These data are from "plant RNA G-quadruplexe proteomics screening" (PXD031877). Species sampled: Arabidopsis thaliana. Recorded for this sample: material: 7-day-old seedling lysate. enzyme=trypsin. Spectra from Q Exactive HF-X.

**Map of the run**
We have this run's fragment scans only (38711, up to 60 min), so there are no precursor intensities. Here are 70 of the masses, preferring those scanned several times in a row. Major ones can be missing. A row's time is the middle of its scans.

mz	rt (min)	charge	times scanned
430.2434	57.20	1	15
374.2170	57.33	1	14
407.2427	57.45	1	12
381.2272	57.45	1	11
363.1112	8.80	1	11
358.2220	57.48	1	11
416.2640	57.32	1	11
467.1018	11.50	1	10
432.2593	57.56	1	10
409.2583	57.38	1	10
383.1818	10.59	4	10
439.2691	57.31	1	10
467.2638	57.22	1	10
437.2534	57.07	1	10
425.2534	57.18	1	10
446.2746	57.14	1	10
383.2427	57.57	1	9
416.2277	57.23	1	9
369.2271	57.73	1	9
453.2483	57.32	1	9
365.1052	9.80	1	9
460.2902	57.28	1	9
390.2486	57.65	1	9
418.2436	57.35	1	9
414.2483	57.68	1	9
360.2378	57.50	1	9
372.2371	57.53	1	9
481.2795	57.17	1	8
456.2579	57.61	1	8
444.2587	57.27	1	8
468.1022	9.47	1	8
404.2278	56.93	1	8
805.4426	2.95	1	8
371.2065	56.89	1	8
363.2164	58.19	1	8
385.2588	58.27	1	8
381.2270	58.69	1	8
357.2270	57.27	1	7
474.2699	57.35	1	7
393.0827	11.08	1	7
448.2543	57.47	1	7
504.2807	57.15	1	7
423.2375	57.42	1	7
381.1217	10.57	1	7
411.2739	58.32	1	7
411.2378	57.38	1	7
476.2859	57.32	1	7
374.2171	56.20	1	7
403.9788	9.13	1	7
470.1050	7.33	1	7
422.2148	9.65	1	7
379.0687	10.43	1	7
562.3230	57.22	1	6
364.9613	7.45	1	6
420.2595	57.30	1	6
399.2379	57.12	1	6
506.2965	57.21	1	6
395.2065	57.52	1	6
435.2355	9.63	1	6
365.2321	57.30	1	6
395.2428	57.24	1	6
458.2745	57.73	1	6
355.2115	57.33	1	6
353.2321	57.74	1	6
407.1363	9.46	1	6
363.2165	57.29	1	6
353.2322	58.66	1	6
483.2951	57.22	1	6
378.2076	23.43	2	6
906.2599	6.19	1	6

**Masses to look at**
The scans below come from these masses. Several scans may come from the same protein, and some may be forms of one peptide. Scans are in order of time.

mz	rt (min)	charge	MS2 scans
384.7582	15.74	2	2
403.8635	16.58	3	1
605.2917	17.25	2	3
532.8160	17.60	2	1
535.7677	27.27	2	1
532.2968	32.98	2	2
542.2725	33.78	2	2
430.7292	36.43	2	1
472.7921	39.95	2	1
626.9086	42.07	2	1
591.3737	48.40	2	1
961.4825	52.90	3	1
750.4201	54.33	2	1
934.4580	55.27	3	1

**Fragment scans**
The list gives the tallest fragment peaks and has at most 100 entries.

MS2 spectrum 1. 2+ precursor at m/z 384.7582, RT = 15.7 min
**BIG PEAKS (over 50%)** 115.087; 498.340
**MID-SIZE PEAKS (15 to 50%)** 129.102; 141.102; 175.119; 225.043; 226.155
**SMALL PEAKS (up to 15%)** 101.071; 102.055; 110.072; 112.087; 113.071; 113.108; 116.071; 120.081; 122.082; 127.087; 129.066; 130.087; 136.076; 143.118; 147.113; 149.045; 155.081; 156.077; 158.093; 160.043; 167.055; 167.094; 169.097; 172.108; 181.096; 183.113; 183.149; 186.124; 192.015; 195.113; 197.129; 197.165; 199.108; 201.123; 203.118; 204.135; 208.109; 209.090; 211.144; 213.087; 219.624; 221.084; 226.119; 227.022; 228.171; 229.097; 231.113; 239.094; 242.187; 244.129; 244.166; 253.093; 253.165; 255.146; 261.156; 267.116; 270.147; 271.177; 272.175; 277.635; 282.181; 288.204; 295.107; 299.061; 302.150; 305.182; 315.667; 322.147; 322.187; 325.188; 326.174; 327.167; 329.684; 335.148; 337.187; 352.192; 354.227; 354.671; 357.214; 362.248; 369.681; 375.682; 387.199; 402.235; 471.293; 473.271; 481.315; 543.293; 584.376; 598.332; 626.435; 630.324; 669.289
Interpretation: KPAALIR (30%)
Source protein: Serine/threonine-protein kinase Nek2 (NEK2, Q9CAU7), if the peptide is right
Ions assigned:
- 175.12: y1
- 288.20: y2
- 226.16: b2
- 481.32: b5
- 158.09: y1-NH3
- 271.18: y2-NH3
- 112.09: imm(R-NH3)

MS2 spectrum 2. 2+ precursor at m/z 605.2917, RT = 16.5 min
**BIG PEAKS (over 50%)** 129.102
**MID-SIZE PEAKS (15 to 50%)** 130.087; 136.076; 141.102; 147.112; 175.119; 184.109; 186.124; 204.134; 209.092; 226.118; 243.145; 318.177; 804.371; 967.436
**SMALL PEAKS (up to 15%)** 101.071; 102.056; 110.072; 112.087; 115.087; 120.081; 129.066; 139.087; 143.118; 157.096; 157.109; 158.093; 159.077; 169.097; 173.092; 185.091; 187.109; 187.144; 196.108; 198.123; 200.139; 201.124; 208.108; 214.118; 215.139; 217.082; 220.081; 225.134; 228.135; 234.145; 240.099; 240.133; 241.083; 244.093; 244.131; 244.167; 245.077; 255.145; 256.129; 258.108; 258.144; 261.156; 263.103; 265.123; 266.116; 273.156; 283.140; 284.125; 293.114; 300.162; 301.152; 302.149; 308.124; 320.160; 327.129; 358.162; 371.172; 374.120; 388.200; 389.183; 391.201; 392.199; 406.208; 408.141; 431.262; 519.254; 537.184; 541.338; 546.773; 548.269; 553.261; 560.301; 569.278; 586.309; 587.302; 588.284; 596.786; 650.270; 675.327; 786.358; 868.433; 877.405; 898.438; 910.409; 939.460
Interpretation: NKYEDEINK[Carbamidomethyl] (35%); NKYEDE[Carbamidomethyl]INK (15%)
The doubt is over which residue is modified.
Ions assigned for the leading candidate:
- 204.13: y1
- 318.18: y2
- 431.26: y3
- 560.30: y4
- 675.33: y5
- 804.37: y6
- 967.44: y7
- 548.27: y8++
- 243.15: b2
- 406.21: b3
- 650.27: b5
- 186.12: y1-H2O
- 187.11: y1-NH3
- 301.15: y2-NH3
- 786.36: y6-H2O
- 225.13: b2-H2O
- 226.12: b2-NH3
- 388.20: b3-H2O
- 389.18: b3-NH3
- 358.16: internal DEI
- 374.12: internal EDE
- 408.14: internal YED
- 537.18: internal YEDE
- 102.06: imm(E)
- 136.08: imm(Y)

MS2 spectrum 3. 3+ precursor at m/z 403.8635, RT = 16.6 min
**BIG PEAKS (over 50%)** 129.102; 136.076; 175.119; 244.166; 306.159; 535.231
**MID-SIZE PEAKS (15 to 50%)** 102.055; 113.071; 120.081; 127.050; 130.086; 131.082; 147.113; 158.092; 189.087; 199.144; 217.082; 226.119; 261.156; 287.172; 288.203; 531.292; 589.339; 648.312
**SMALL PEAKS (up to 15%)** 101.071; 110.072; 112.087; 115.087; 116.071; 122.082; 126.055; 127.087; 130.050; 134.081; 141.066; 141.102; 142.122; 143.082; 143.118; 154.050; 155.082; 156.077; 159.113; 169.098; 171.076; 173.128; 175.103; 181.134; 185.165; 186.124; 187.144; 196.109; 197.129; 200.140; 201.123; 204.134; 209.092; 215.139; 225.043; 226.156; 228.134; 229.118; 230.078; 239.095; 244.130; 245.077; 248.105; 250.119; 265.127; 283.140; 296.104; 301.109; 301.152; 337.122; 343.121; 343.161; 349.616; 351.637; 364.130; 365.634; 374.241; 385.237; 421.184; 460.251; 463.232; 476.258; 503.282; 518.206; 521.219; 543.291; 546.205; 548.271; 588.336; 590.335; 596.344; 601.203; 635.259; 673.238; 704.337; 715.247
Interpretation: NK[Carbamidomethyl]YEDEINK (25%); [Carbamidomethyl]-NKYEDEINK (25%); NKYE[Carbamidomethyl]DEINK (15%); NKYED[Carbamidomethyl]EINK (10%)
The doubt is over which residue is modified.
Ions assigned for the leading candidate:
- 147.11: y1
- 261.16: y2
- 131.08: y2++
- 374.24: y3
- 503.28: y4
- 548.27: y8++
- 463.23: b3
- 129.10: y1-H2O
- 130.09: y1-NH3
- 244.13: y2-NH3
- 283.14: b2-NH3
- 102.06: imm(E)
- 136.08: imm(Y)

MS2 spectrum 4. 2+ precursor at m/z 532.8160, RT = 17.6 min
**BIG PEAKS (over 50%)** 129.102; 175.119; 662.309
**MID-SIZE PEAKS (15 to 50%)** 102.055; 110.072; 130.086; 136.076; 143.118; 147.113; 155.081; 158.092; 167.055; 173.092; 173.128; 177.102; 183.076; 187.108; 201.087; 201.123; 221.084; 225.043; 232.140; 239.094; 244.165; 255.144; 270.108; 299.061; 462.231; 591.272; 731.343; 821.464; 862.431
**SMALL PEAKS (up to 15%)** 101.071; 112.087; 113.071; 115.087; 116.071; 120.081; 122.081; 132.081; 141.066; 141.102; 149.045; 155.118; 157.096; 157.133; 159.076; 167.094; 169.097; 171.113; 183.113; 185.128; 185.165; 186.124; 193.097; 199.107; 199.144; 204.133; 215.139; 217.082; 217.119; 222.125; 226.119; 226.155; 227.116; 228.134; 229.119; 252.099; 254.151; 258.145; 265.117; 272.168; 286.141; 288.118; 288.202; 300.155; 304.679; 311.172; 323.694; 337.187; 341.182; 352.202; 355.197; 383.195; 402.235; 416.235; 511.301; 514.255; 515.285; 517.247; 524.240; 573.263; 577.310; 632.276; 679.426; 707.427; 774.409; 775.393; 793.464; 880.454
Interpretation: unidentified

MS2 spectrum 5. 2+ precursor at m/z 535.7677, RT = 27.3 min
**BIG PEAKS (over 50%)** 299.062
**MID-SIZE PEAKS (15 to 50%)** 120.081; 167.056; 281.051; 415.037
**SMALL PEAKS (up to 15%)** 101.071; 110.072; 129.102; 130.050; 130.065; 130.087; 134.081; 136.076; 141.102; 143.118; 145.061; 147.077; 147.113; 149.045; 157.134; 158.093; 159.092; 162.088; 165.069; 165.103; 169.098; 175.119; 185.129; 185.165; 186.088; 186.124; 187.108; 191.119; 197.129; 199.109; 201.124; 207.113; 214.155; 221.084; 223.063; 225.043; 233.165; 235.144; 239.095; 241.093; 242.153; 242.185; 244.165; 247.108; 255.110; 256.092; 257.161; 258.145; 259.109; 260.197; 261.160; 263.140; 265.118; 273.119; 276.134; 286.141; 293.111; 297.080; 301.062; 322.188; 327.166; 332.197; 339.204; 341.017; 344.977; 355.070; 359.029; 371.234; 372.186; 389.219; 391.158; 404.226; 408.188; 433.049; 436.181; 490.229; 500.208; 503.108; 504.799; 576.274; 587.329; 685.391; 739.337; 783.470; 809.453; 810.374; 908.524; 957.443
Interpretation: IFAYGDTQR (90%)
Source protein: Catalase-3 (CAT3, Q42547)
Ions assigned:
- 175.12: y1
- 404.23: y3
- 576.27: y5
- 739.34: y6
- 810.37: y7
- 957.44: y8
- 261.16: b2
- 332.20: b3
- 158.09: y1-NH3
- 233.17: a2
- 101.07: imm(Q)
- 120.08: imm(F)
- 136.08: imm(Y)

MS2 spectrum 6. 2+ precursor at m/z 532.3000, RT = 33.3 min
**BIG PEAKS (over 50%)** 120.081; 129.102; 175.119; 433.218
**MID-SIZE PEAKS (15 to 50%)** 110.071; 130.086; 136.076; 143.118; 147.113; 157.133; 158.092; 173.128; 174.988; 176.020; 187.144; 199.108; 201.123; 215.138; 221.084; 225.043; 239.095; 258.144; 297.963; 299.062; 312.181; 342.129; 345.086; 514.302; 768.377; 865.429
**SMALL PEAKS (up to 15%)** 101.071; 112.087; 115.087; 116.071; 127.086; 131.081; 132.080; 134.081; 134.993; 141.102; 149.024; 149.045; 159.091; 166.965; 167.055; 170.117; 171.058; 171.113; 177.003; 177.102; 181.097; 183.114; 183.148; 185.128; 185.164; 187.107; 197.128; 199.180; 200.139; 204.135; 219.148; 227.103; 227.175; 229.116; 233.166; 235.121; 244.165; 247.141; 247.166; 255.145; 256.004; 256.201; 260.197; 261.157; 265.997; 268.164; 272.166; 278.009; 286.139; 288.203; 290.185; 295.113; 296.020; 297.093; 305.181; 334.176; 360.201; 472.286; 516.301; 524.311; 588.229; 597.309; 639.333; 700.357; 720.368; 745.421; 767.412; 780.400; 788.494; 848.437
Interpretation: not identified

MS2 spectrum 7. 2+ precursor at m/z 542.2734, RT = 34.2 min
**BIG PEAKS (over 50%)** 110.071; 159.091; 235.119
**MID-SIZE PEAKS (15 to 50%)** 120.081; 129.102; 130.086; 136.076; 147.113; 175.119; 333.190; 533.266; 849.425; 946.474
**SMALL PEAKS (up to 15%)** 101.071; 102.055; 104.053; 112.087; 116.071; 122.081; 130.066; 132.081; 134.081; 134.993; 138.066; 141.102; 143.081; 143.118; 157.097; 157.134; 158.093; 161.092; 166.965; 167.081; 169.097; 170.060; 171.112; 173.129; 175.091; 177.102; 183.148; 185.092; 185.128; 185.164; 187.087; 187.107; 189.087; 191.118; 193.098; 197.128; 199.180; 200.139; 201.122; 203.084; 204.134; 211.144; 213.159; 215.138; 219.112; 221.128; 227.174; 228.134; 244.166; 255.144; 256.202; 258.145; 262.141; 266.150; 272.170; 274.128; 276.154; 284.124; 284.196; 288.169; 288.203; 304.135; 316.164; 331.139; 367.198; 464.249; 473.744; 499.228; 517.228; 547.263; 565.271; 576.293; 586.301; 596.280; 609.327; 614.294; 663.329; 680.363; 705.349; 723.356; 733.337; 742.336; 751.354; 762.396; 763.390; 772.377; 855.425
Interpretation: HPSVSGWWK (99%)
Source protein: Protein EXORDIUM-like 3 (EXL3, Q9FHM9)
Ions assigned:
- 147.11: y1
- 333.19: y2
- 576.29: y4
- 663.33: y5
- 762.40: y6
- 849.43: y7
- 946.47: y8
- 473.74: y8++
- 235.12: b2
- 565.27: b6
- 751.35: b7
- 129.10: y1-H2O
- 130.09: y1-NH3
- 316.16: y2-NH3
- 304.14: b3-H2O
- 547.26: b6-H2O
- 733.34: b7-H2O
- 723.36: a7
- 533.27: precursor-H2O++
- 157.10: internal PS-CO
- 167.08: internal PS-H2O
- 169.10: internal SV-H2O
- 185.09: internal PS
- 187.11: internal SV
- 331.14: internal SGW
- 614.29: internal PSVSGW
- 110.07: imm(H)
- 159.09: imm(W)

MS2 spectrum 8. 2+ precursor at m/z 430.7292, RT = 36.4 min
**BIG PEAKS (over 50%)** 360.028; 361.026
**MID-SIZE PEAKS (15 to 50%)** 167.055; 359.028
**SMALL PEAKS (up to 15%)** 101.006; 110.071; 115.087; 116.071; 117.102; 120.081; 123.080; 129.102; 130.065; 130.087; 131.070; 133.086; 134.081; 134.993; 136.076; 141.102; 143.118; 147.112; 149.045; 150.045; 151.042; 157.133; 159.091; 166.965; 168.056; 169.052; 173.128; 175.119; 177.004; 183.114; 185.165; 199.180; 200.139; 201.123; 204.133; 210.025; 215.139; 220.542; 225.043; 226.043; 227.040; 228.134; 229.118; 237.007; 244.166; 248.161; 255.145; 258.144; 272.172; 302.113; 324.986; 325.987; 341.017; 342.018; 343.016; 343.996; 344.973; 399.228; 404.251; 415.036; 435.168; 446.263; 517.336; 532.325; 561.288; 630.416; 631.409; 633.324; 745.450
Interpretation: IDWELGK (90%)
Source protein: Structural maintenance of chromosomes protein 6B (SMC6B, Q9FII7)
Ions assigned:
- 147.11: y1
- 204.13: y2
- 446.26: y4
- 229.12: b2
- 129.10: y1-H2O
- 130.09: y1-NH3
- 201.12: a2
- 159.09: imm(W)

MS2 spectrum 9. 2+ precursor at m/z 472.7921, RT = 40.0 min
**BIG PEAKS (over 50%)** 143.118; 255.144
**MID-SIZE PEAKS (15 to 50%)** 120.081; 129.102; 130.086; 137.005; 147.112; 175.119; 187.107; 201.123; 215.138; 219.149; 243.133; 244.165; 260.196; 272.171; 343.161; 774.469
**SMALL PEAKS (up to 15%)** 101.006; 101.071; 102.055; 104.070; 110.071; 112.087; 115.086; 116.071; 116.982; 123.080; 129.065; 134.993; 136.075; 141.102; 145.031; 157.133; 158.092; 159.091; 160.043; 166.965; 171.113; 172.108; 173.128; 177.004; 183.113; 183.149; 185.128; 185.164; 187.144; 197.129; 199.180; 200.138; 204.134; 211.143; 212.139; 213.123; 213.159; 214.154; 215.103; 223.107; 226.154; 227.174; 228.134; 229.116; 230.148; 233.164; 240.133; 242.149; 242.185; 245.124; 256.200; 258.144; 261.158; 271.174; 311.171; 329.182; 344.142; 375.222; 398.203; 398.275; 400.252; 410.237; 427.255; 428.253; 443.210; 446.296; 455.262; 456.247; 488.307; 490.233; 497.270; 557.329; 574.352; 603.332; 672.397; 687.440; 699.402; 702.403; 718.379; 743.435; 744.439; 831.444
Interpretation: [Carbamidomethyl]-LSIQSVIK (90%)
Source protein: Protein EXORDIUM-like 3 (EXL3, Q9FHM9)
Ions assigned:
- 147.11: y1
- 260.20: y2
- 446.30: y4
- 574.35: y5
- 687.44: y6
- 774.47: y7
- 171.11: b1
- 258.14: b2
- 129.10: y1-H2O
- 130.09: y1-NH3
- 242.19: y2-H2O
- 215.14: y4-NH3++
- 557.33: y5-NH3
- 240.13: b2-H2O
- 143.12: a1
- 230.15: a2
- 311.17: internal SIQ-H2O
- 329.18: internal SIQ
- 101.07: imm(Q)

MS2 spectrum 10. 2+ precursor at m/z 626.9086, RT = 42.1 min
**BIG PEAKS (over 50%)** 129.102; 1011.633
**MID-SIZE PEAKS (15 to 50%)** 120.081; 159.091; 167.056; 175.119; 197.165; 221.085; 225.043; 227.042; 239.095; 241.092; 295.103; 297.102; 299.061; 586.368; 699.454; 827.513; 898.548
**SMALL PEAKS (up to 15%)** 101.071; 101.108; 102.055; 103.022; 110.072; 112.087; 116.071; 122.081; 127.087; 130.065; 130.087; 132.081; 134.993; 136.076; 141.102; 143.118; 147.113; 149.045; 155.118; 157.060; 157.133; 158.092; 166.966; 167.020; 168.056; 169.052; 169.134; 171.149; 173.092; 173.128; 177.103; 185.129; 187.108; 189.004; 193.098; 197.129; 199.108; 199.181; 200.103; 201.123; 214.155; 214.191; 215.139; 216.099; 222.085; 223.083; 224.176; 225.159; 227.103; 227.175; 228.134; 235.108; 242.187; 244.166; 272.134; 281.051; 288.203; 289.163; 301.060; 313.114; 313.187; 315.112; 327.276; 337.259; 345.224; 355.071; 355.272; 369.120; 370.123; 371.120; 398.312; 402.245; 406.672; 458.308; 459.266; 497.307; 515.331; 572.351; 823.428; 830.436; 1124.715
Interpretation: KILAQIALLNR (99%)
Source protein: Large ribosomal subunit protein bL20c (rpl20, P56794)
Ions assigned:
- 175.12: y1
- 289.16: y2
- 402.25: y3
- 515.33: y4
- 586.37: y5
- 699.45: y6
- 827.51: y7
- 898.55: y8
- 1011.63: y9
- 1124.72: y10
- 242.19: b2
- 355.27: b3
- 158.09: y1-NH3
- 272.13: y2-NH3
- 224.18: b2-H2O
- 225.16: b2-NH3
- 337.26: b3-H2O
- 101.11: a1
- 214.19: a2
- 327.28: a3
- 313.19: internal LAQ
- 101.07: imm(Q)
- 112.09: imm(R-NH3)

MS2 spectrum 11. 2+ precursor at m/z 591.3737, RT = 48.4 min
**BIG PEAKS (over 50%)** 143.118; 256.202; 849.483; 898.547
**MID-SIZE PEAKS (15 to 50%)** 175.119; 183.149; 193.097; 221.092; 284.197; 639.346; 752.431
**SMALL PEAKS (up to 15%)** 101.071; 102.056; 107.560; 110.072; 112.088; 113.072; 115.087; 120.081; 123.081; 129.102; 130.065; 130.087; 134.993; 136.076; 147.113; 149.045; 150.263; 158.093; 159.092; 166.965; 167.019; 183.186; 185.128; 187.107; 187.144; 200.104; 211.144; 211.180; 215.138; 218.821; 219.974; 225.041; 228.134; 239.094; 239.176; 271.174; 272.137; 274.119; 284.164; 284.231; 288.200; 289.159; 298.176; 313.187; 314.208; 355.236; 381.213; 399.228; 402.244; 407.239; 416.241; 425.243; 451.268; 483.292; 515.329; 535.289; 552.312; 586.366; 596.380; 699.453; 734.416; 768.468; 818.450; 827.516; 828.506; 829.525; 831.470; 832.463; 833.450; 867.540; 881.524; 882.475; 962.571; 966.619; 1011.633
Against scan 10, the neutral mass is about 71.07 Da lighter. The peaks in common include that scan's y2, y3, y4, y5, y6, y7, y8 and y9. Shifted by that mass: that scan's b3 to 284.20 (b2 here).
Interpretation: [Carbamidomethyl]-ILAQIALLNR (85%)
Source protein: Large ribosomal subunit protein bL20c (rpl20, P56794)
Ions assigned:
- 175.12: y1
- 289.16: y2
- 402.24: y3
- 515.33: y4
- 586.37: y5
- 699.45: y6
- 827.52: y7
- 898.55: y8
- 1011.63: y9
- 284.20: b2
- 355.24: b3
- 483.29: b4
- 596.38: b5
- 158.09: y1-NH3
- 272.14: y2-NH3
- 881.52: y8-NH3
- 143.12: a1
- 256.20: a2
- 185.13: internal LA
- 200.10: internal AQ
- 228.13: internal LN
- 313.19: internal LAQ
- 101.07: imm(Q)
- 112.09: imm(R-NH3)

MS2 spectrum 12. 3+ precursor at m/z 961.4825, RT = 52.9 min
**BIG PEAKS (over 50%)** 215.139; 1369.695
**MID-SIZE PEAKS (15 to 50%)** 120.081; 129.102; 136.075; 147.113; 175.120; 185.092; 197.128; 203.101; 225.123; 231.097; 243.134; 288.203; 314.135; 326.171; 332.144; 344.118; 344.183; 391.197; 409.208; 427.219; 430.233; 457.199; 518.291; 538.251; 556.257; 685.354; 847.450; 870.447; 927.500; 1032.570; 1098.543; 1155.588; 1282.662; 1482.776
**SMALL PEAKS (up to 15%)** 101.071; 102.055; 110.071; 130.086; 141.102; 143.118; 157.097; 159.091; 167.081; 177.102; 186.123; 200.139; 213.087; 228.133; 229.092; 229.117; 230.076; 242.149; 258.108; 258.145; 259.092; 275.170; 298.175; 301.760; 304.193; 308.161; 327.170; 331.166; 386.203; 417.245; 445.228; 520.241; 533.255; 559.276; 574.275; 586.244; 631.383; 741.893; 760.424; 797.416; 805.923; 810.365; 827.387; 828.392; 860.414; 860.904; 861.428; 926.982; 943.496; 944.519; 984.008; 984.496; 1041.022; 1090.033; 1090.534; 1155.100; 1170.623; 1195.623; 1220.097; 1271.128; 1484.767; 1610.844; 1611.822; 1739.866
Interpretation: ELTTEIDNNIEQISSYK[Carbamidomethyl]SEITELR (90%)
Ions assigned:
- 175.12: y1
- 288.20: y2
- 417.25: y3
- 518.29: y4
- 631.38: y5
- 760.42: y6
- 847.45: y7
- 1032.57: y8
- 1195.62: y9
- 1282.66: y10
- 1369.70: y11
- 685.35: y11++
- 1482.78: y12
- 741.89: y12++
- 1610.84: y13
- 805.92: y13++
- 1739.87: y14
- 870.45: y14++
- 926.98: y15++
- 984.01: y16++
- 1041.02: y17++
- 1098.54: y18++
- 1155.10: y19++
- 243.13: b2
- 344.18: b3
- 445.23: b4
- 574.28: b5
- 797.42: y13-NH3++
- 861.43: y14-H2O++
- 1090.03: y18-NH3++
- 225.12: b2-H2O
- 326.17: b3-H2O
- 427.22: b4-H2O
- 556.26: b5-H2O
- 102.06: a1
- 215.14: a2
- 185.09: internal TT-H2O
- 200.14: internal NI-CO
- 203.10: internal TT
- 213.09: internal TE-H2O
- 228.13: internal NI
- 229.09: internal NN
- 229.12: internal ID
- 230.08: internal DN
- 231.10: internal TE
- 242.15: internal QI
- 258.11: internal EQ
- 314.14: internal TTE-H2O
- 332.14: internal TTE
- 344.12: internal DNN
- 101.07: imm(Q)
- 136.08: imm(Y)
- 1090.53: y18-NH3++ 13C

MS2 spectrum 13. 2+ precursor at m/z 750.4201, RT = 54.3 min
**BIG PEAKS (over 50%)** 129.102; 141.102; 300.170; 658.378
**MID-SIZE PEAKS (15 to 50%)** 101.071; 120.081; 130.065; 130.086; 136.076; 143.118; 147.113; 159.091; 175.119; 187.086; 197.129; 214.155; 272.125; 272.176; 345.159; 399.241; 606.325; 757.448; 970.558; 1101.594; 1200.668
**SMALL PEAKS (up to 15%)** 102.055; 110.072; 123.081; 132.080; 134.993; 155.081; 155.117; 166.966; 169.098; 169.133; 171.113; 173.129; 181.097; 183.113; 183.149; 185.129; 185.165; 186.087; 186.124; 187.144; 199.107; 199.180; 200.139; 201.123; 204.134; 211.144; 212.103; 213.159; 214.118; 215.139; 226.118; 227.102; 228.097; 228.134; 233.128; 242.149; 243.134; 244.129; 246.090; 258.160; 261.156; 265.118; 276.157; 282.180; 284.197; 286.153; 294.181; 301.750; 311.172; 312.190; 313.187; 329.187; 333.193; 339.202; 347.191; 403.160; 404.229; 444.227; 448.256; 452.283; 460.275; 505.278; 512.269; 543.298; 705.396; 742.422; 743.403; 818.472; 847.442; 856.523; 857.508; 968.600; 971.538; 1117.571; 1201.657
Interpretation: LWVMNVVPTIAEK (99%)
Source protein: Probable methyltransferase PMT2 (At1g26850, B9DFI7)
Ions assigned:
- 147.11: y1
- 276.16: y2
- 347.19: y3
- 460.28: y4
- 658.38: y6
- 757.45: y7
- 856.52: y8
- 970.56: y9
- 1101.59: y10
- 1200.67: y11
- 300.17: b2
- 399.24: b3
- 743.40: b6
- 129.10: y1-H2O
- 130.09: y1-NH3
- 329.19: y3-H2O
- 512.27: b4-H2O
- 272.18: a2
- 294.18: internal PTI-H2O
- 312.19: internal PTI
- 313.19: internal NVV
- 345.16: internal VMN
- 444.23: internal VMNV
- 102.06: imm(E)
- 159.09: imm(W)

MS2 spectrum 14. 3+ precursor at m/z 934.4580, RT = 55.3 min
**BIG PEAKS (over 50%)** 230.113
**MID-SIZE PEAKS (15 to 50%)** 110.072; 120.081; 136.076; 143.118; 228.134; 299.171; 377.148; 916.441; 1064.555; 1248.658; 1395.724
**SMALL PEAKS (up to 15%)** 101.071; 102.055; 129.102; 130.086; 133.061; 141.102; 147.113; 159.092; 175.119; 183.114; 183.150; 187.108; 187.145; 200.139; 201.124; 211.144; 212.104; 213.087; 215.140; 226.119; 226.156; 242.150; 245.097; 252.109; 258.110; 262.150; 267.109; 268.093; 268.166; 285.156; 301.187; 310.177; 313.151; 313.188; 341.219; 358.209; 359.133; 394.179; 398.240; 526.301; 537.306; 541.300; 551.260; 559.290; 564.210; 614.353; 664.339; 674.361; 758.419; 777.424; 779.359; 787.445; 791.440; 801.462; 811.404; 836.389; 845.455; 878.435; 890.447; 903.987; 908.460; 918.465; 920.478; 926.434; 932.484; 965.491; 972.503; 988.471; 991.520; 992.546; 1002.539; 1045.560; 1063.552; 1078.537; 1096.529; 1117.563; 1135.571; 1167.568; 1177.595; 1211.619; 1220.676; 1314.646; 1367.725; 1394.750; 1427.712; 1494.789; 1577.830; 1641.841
Interpretation: INAVIHEMGVFYSYNEFIHNLYK (90%)
Source protein: Large ribosomal subunit protein bL20c (rpl20, P56794)
Ions assigned:
- 147.11: y1
- 310.18: y2
- 537.31: y4
- 674.36: y5
- 787.45: y6
- 1063.55: y8
- 1177.60: y9
- 1427.71: y11
- 228.13: b2
- 299.17: b3
- 398.24: b4
- 777.42: b7
- 908.46: b8
- 965.49: b9
- 1064.56: b10
- 1211.62: b11
- 129.10: y1-H2O
- 130.09: y1-NH3
- 1045.56: y8-H2O
- 890.45: b8-H2O
- 200.14: a2
- 285.16: internal NAV
- 102.06: imm(E)
- 110.07: imm(H)
- 120.08: imm(F)
- 136.08: imm(Y)

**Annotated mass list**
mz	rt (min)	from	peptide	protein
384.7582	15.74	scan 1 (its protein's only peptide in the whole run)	KPAALIR (only a guess)	NEK2, if the peptide is right (rests on one peptide)
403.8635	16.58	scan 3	NK[Carbamidomethyl]YEDEINK (only a guess)	-
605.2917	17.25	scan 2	NKYEDEINK[Carbamidomethyl] (only a guess)	-
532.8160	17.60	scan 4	unassigned	-
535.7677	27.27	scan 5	IFAYGDTQR	CAT3
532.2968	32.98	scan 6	unassigned	-
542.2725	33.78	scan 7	HPSVSGWWK	EXL3
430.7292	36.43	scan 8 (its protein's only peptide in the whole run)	IDWELGK	SMC6B (rests on one peptide)
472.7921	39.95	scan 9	[Carbamidomethyl]-LSIQSVIK	EXL3
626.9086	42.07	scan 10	KILAQIALLNR	rpl20
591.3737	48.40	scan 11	[Carbamidomethyl]-ILAQIALLNR	rpl20
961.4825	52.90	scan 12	ELTTEIDNNIEQISSYK[Carbamidomethyl]SEITELR	-
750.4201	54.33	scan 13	LWVMNVVPTIAEK	At1g26850
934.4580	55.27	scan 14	INAVIHEMGVFYSYNEFIHNLYK	rpl20

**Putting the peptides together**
- Scans 7 and 9: 2 peptides of Protein EXORDIUM-like 3 (EXL3, Q9FHM9). These scans cover residues 99-107 and 144-151 of its 337 residues.
- Scans 10, 11 and 14: 3 peptides of Large ribosomal subunit protein bL20c (rpl20, P56794). These scans cover residues 65-87 and 95-105 of its 117 residues.